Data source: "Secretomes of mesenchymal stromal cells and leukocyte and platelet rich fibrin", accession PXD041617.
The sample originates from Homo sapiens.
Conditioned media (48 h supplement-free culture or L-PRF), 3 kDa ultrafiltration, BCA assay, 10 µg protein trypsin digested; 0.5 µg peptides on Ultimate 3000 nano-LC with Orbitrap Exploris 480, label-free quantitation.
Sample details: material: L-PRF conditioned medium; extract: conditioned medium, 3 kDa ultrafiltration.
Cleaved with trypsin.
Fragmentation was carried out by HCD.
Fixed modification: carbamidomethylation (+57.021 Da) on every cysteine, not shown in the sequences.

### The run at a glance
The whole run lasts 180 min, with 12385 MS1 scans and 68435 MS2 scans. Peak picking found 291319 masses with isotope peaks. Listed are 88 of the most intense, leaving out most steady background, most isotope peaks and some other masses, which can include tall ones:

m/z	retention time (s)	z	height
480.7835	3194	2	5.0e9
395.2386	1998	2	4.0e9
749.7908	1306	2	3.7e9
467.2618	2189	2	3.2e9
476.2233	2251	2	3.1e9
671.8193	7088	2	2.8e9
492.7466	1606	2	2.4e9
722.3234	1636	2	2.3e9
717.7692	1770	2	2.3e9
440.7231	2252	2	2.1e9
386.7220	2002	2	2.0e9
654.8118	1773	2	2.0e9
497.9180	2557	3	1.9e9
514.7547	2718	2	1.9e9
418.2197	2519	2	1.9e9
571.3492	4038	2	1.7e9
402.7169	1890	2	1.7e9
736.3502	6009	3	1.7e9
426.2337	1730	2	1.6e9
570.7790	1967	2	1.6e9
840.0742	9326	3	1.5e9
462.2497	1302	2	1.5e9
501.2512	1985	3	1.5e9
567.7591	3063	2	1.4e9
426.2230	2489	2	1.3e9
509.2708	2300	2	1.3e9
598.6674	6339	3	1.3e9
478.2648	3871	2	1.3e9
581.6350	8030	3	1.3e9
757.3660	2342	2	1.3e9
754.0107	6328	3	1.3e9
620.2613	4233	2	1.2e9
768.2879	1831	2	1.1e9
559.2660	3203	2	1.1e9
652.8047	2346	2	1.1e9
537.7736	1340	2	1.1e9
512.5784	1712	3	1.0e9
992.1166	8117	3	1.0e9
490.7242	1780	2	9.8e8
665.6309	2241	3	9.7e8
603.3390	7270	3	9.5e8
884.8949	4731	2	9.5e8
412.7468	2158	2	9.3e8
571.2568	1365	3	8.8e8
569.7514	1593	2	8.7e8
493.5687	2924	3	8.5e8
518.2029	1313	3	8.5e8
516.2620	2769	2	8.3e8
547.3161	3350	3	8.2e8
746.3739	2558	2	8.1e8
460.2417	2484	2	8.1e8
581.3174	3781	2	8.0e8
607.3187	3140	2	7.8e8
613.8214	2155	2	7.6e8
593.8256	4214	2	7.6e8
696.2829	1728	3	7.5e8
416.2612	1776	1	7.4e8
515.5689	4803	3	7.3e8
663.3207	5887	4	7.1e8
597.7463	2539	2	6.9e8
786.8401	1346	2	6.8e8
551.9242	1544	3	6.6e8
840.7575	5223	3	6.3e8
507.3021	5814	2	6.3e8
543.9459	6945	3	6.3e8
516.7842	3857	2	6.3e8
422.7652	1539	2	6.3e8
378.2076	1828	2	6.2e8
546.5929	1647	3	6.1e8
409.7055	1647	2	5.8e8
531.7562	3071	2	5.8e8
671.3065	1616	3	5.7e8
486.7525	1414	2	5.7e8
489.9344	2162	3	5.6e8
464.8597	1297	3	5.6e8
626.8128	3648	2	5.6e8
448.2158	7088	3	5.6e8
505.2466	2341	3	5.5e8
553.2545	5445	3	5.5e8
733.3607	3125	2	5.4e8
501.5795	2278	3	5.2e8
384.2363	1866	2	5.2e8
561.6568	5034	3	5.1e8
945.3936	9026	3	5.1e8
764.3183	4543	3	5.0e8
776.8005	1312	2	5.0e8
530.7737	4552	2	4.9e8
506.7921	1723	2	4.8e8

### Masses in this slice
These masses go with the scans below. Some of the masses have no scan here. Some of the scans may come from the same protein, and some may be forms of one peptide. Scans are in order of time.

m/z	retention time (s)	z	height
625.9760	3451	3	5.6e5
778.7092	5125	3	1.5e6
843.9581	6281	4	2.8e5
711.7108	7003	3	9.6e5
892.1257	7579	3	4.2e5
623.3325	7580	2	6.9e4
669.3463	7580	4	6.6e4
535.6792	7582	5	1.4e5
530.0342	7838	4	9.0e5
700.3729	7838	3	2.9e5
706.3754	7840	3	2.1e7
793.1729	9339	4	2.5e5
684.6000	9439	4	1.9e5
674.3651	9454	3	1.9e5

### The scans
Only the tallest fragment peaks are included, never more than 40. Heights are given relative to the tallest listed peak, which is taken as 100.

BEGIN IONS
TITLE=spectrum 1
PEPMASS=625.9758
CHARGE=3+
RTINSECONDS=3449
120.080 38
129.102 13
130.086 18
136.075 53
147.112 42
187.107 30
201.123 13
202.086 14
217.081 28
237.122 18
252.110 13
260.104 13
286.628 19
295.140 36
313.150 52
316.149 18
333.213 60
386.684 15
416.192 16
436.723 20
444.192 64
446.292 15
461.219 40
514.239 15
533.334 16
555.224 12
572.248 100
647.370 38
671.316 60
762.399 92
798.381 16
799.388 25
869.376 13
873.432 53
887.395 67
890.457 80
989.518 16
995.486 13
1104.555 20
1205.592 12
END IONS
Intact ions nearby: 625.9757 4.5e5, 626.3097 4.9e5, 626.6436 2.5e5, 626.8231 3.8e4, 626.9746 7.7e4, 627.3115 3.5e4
Marked peaks: [(129.102, "y1-H2O+"), (130.086, "y1-NH3+"), (147.112, "y1+"), (187.107, "SV internal"), (201.123, "VT internal"), (217.081, "TD internal"), (260.104, "QM internal"), (295.140, "b3-H2O+"), (313.150, "b3+"), (316.149, "VTD internal"), (333.213, "y3+"), (416.192, "a4+"), (436.723, "y8-H2O++"), (444.192, "b4+"), (446.292, "y4+"), (533.334, "y5+"), (555.224, "b5-NH3+"), (572.248, "b5+"), (647.370, "y6+"), (671.316, "b6+"), (762.399, "y7+"), (869.376, "b8-H2O+"), (873.432, "y8-NH3+"), (887.395, "b8+"), (890.457, "y8+"), (989.518, "y9+"), (1104.555, "y10+"), (1205.592, "y11+")]
Rank 1: PSQMQVTDVQDNSISVK (prob. 99%)
Source protein: Fibronectin (FN1, P02751)

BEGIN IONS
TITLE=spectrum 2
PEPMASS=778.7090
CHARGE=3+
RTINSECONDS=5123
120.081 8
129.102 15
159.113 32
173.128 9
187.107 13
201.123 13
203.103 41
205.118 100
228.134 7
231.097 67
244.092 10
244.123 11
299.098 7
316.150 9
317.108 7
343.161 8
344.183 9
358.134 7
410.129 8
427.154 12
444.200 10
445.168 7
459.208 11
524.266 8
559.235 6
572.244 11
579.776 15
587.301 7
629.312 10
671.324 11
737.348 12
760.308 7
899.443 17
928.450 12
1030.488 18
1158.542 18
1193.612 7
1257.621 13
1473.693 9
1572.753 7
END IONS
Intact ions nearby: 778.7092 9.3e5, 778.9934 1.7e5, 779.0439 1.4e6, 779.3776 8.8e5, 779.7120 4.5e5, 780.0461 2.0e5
Marked peaks: [(173.128, "VT-CO internal"), (187.107, "y2-H2O+"), (201.123, "VT internal"), (203.103, "a2+"), (205.118, "y2+"), (228.134, "QV internal"), (231.097, "b2+"), (244.092, "QD internal"), (299.098, "DNS-H2O internal"), (316.150, "VTD internal"), (317.108, "DNS internal"), (343.161, "DVQ internal"), (344.183, "b3+"), (358.134, "QDN internal"), (445.168, "QDNS internal"), (459.208, "b4+"), (579.776, "b10++"), (587.301, "b5+"), (629.312, "b11++"), (671.324, "b12-NH3++"), (737.348, "b13++"), (899.443, "b8+"), (1030.488, "b9+"), (1158.542, "b10+"), (1257.621, "b11+"), (1473.693, "b13+"), (1572.753, "b14+")]
Rank 1: TEIDKPSQMQVTDVQDNSISV (prob. 99%)
Source protein: Fibronectin (FN1, P02751)

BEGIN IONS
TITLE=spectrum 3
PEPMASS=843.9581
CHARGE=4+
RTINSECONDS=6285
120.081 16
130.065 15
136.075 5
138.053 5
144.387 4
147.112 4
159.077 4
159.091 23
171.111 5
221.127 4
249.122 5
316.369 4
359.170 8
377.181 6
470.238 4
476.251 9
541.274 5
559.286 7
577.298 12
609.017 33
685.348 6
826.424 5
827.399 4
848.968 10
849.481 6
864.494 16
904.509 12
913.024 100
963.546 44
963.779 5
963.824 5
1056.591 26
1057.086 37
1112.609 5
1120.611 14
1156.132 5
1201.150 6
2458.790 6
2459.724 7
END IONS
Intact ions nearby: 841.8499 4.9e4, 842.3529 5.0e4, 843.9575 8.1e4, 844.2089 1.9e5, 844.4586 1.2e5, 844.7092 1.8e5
Marked peaks: [(120.081, "immonium F"), (136.075, "immonium Y"), (147.112, "y1+"), (159.077, "SA internal"), (159.091, "immonium W"), (221.127, "a2+"), (249.122, "b2+"), (359.170, "b3-H2O+"), (377.181, "b3+"), (476.251, "b4+"), (559.286, "b5-H2O+"), (577.298, "b5+"), (609.017, "y16+++"), (864.494, "y15++"), (904.509, "y16-NH3++"), (913.024, "y16++"), (963.546, "y17++"), (1056.591, "y18++"), (1057.086, "y18++ isotope"), (1120.611, "y19++"), (1156.132, "y20++")]
Rank 1: FTQVTPTSLSAQWTPPNVQLTGYRVRVTPK (prob. 90%)
Source protein: Fibronectin (FN1, P02751)

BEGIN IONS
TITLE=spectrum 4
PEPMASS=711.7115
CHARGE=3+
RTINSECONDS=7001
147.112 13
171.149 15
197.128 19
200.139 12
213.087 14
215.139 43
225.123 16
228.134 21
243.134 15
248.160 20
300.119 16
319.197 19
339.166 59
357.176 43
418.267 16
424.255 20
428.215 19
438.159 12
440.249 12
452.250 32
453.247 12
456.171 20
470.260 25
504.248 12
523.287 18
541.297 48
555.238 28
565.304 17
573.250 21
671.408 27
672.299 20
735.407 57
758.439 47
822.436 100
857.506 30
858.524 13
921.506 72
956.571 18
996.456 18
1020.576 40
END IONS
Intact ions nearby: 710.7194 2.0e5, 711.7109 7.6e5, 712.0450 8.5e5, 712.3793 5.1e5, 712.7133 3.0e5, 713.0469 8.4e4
Marked peaks: [(147.112, "y1+"), (200.139, "IN-CO internal"), (213.087, "PD internal"), (215.139, "a2+"), (225.123, "b2-H2O+"), (228.134, "IN internal"), (243.134, "b2+"), (248.160, "y2+"), (300.119, "PDS internal"), (319.197, "y3+"), (339.166, "b3-H2O+"), (357.176, "b3+"), (418.267, "y4+"), (452.250, "b4-H2O+"), (470.260, "b4+"), (523.287, "b5-H2O+"), (541.297, "b5+"), (565.304, "y5+"), (573.250, "PDSSSV internal"), (671.408, "y7-CH4SO+"), (735.407, "y7+"), (758.439, "y8-CH4SO+"), (822.436, "y8+"), (857.506, "y9-CH4SO+"), (921.506, "y9+"), (956.571, "y10-CH4SO+"), (996.456, "b10-H2O+"), (1020.576, "y10+")]
Rank 1: EINLAPDSSSVVVSGLM[+15.9949]VATK (prob. 99%)
Source protein: Fibronectin (FN1, P02751)

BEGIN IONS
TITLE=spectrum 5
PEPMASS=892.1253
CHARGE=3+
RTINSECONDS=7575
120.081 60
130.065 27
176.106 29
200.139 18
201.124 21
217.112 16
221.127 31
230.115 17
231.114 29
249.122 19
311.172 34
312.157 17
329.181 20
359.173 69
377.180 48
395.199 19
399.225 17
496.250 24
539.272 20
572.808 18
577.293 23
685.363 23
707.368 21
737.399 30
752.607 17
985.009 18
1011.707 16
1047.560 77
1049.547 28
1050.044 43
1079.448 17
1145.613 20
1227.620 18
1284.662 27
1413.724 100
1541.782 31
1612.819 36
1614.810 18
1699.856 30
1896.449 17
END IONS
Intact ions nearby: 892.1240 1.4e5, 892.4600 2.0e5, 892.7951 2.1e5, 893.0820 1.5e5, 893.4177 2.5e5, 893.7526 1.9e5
Compared with scan 3, this peptide measures about 698.45 Da lighter. Recurring here: scan 3's b2+, b3+ and b5+. Moved by the same mass, divided by the ion's charge: scan 3's y18++ to 707.368 (y12++ here).
Marked peaks: [(120.081, "immonium F"), (201.124, "VT internal"), (221.127, "a2+"), (230.115, "TQ internal"), (231.114, "b2-H2O+"), (249.122, "b2+"), (311.172, "PNV internal"), (329.181, "TQV internal"), (359.173, "b3-H2O+"), (377.180, "b3+"), (395.199, "y3+"), (399.225, "VTPT internal"), (496.250, "y4+"), (572.808, "y10++"), (577.293, "b5+"), (707.368, "y12++"), (737.399, "y6+"), (1047.560, "y9+"), (1049.547, "y19++"), (1050.044, "y19++ isotope"), (1413.724, "y12+"), (1541.782, "y13+"), (1612.819, "y14+"), (1699.856, "y15+")]
Rank 1: FTQVTPTSLSAQWT[-18.0106]PPNVQLTGYR (prob. 85%) or other (prob. 15%)
Source protein: Fibronectin (FN1, P02751)

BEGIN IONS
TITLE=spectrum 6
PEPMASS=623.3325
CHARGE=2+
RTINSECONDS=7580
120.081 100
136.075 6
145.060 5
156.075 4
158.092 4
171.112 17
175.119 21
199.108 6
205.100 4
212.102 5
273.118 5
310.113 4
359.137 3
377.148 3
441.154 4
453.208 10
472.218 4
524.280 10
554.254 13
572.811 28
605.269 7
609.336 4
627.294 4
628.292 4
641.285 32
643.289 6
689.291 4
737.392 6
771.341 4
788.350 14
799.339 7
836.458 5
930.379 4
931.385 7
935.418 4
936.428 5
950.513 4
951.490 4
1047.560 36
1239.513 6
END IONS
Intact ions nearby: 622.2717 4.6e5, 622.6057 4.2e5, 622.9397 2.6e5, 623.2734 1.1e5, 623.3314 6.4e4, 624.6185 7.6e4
Compared with scan 5, the neutral mass is about 1428.70 Da lighter. The two peak together, so the shorter may have broken off the longer in the ion source. Shared peaks include that scan's y6+, y9+ and y10++.
Marked peaks: [(136.075, "immonium Y"), (158.092, "y1-NH3+"), (171.112, "a2+"), (175.119, "y1+"), (199.108, "b2+"), (524.280, "y9++"), (572.811, "y10++"), (609.336, "y5+"), (737.392, "y6+"), (836.458, "y7+"), (950.513, "y8+"), (1047.560, "y9+")]
Rank 1: TPPNVQLTGYR (prob. 99%)
Source protein: Fibronectin (FN1, P02751)

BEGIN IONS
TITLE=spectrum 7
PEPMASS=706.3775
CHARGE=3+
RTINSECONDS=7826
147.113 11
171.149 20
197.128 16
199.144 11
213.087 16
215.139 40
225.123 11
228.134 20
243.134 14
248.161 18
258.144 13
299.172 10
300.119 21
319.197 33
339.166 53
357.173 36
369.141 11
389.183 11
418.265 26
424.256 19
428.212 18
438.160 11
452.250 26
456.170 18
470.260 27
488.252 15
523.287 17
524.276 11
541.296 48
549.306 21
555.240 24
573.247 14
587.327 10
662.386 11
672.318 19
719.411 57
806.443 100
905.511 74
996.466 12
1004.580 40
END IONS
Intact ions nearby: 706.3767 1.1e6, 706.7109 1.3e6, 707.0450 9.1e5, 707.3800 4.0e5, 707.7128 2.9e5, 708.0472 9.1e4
Compared with scan 4, the neutral mass is about 16.00 Da lighter. Shared peaks include scan 4's b2+, b3+, b4+, b5+, y1+, y2+, y3+ and y4+. Moved by the same mass: scan 4's y5+ to 549.306, y7+ to 719.411, y8+ to 806.443, y9+ to 905.511, y10+ to 1004.580.
Marked peaks: [(147.113, "y1+"), (171.149, "VV-CO internal"), (199.144, "VV internal"), (213.087, "PD internal"), (215.139, "a2+"), (225.123, "b2-H2O+"), (228.134, "IN internal"), (243.134, "b2+"), (248.161, "y2+"), (258.144, "SGL internal"), (299.172, "NLA internal"), (300.119, "PDS internal"), (319.197, "y3+"), (339.166, "b3-H2O+"), (357.173, "b3+"), (389.183, "SGLM internal"), (418.265, "y4+"), (452.250, "b4-H2O+"), (470.260, "b4+"), (523.287, "b5-H2O+"), (524.276, "b5-NH3+"), (541.296, "b5+"), (549.306, "y5+"), (573.247, "PDSSSV internal"), (587.327, "y12-NH3++"), (662.386, "y6+"), (719.411, "y7+"), (806.443, "y8+"), (905.511, "y9+"), (996.466, "b10-H2O+"), (1004.580, "y10+")]
Rank 1: EINLAPDSSSVVVSGLMVATK (prob. 99%)
Source protein: Fibronectin (FN1, P02751)

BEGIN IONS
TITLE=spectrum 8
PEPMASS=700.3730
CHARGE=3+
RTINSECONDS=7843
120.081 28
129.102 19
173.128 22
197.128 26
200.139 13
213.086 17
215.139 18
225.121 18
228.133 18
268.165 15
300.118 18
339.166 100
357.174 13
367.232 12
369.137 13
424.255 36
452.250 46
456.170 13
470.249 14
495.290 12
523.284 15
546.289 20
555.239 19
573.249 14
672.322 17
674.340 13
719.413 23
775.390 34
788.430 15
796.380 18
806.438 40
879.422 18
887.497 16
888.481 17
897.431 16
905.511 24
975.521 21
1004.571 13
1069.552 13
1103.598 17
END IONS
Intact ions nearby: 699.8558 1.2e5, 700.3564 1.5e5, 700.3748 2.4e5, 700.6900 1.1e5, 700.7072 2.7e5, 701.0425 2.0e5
Marked peaks: [(129.102, "y1-H2O+"), (197.128, "a2+"), (200.139, "IN-CO internal"), (213.086, "PD internal"), (225.121, "b2+"), (228.133, "IN internal"), (300.118, "PDS internal"), (339.166, "b3+"), (424.255, "a4+"), (452.250, "b4+"), (495.290, "a5+"), (523.284, "b5+"), (573.249, "PDSSSV internal"), (719.413, "y7+"), (788.430, "y8-H2O+"), (806.438, "y8+"), (887.497, "y9-H2O+"), (888.481, "y9-NH3+"), (905.511, "y9+"), (1004.571, "y10+")]
Rank 1: [-18.0106]-EINLAPDSSSVVVSGLMVATK (prob. 30%) or other (prob. 70%)
Source protein: Fibronectin (FN1, P02751), if the peptide is right

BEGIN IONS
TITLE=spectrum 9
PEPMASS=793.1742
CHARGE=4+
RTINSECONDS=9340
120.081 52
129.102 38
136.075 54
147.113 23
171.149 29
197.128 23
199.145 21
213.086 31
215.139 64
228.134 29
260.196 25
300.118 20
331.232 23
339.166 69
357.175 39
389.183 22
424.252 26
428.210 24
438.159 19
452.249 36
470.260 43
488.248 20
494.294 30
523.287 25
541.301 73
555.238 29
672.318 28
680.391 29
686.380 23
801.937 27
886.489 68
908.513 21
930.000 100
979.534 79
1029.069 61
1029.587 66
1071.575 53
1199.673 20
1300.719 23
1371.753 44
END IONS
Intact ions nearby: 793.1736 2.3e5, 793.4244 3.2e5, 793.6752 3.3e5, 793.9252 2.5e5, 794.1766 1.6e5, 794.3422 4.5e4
Relative to scan 7, this peptide measures about 1052.56 Da heavier. Recurring here: that scan's b3+, b4+, b5+ and y1+. Moved by the same mass: that scan's y2+ to 1300.719 (y11+ here), y3+ to 1371.753 (y12+ here).
Marked peaks: [(129.102, "y1-H2O+"), (136.075, "immonium Y"), (147.113, "y1+"), (171.149, "VV-CO internal"), (199.145, "VV internal"), (213.086, "PD internal"), (215.139, "a2+"), (228.134, "IN internal"), (260.196, "y2+"), (300.118, "PDS internal"), (331.232, "y3+"), (339.166, "b3-H2O+"), (357.175, "b3+"), (389.183, "SGLM internal"), (452.249, "b4-H2O+"), (470.260, "b4+"), (494.294, "y4+"), (523.287, "b5-H2O+"), (541.301, "b5+"), (680.391, "y6+"), (686.380, "y12++"), (886.489, "y16++"), (908.513, "y8+"), (930.000, "y17++"), (979.534, "y18++"), (1029.069, "y19++"), (1071.575, "y9+"), (1199.673, "y10+"), (1300.719, "y11+"), (1371.753, "y12+")]
Rank 1: EINLAPDSSSVVVSGLMVATKYEVSVYALK (prob. 99%)
Source protein: Fibronectin (FN1, P02751)

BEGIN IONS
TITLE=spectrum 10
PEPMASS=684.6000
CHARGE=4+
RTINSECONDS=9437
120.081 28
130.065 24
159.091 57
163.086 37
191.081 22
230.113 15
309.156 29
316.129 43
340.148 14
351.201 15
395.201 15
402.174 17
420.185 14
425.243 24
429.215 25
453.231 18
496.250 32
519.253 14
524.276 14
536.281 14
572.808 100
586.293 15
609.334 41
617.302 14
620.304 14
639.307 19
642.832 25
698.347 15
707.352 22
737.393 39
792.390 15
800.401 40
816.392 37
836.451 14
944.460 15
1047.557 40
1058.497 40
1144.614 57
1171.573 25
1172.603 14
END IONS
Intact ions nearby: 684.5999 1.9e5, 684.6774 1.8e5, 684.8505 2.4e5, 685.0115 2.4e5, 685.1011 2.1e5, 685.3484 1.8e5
Marked peaks: [(120.081, "immonium F"), (159.091, "immonium W"), (163.086, "a1+"), (191.081, "b1+"), (230.113, "TQ internal"), (309.156, "PPN internal"), (395.201, "y3+"), (402.174, "b3-H2O+"), (420.185, "b3+"), (496.250, "y4+"), (519.253, "b4+"), (524.276, "y9++"), (536.281, "PPNVQ internal"), (572.808, "y10++"), (609.334, "y5+"), (620.304, "b5+"), (737.393, "y6+"), (800.401, "b7-H2O+"), (836.451, "y7+"), (1047.557, "y9+"), (1144.614, "y10+")]
Rank 1: [+43.0058]-FTQVTPTSLSAQWTPPNVQLTGYR (prob. 40%) or other (prob. 60%)
Source protein: Fibronectin (FN1, P02751), if the peptide is right

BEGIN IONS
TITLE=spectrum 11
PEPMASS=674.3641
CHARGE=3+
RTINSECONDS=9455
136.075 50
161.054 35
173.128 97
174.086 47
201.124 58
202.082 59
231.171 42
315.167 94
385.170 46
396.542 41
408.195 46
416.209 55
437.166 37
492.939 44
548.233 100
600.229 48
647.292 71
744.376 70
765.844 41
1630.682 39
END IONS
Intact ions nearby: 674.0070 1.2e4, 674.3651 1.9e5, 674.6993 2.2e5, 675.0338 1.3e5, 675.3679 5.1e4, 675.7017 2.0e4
Marked peaks: [(136.075, "immonium Y"), (174.086, "a2+"), (202.082, "b2+"), (231.171, "y2+"), (315.167, "b3+"), (385.170, "PGTE internal"), (416.209, "b4+"), (548.233, "PGTEY internal"), (744.376, "b7+")]
Rank 1: NSITLTNLTPGTEYVVSIV (prob. 85%) or other (prob. 15%)
Source protein: Fibronectin (FN1, P02751)

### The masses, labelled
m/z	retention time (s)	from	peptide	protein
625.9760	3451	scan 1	PSQMQVTDVQDNSISVK	FN1
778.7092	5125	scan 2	TEIDKPSQMQVTDVQDNSISV	FN1
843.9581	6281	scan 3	FTQVTPTSLSAQWTPPNVQLTGYRVRVTPK	FN1
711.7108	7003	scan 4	EINLAPDSSSVVVSGLM[+15.9949]VATK	FN1
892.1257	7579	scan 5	FTQVTPTSLSAQWT[-18.0106]PPNVQLTGYR	FN1
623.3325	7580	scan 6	TPPNVQLTGYR	FN1
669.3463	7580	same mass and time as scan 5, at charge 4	FTQVTPTSLSAQWT[-18.0106]PPNVQLTGYR	FN1
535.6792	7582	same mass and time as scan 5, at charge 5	FTQVTPTSLSAQWT[-18.0106]PPNVQLTGYR	FN1
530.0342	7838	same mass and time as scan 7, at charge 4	EINLAPDSSSVVVSGLMVATK	FN1
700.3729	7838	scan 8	[-18.0106]-EINLAPDSSSVVVSGLMVATK (only a guess)	FN1, if the peptide is right
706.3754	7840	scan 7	EINLAPDSSSVVVSGLMVATK	FN1
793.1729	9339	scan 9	EINLAPDSSSVVVSGLMVATKYEVSVYALK	FN1
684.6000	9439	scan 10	[+43.0058]-FTQVTPTSLSAQWTPPNVQLTGYR (only a guess)	FN1, if the peptide is right
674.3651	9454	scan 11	NSITLTNLTPGTEYVVSIV	FN1

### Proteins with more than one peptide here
- Scans 1, 2, 3, 4, 5, 6, 7, 9 and 11: 8 peptides of Fibronectin (FN1, P02751). These scans cover residues 1502-1520, 1631-1652, 1821-1850 and 1858-1887 of its 2477 residues. Scans 8 and 10 may belong here too.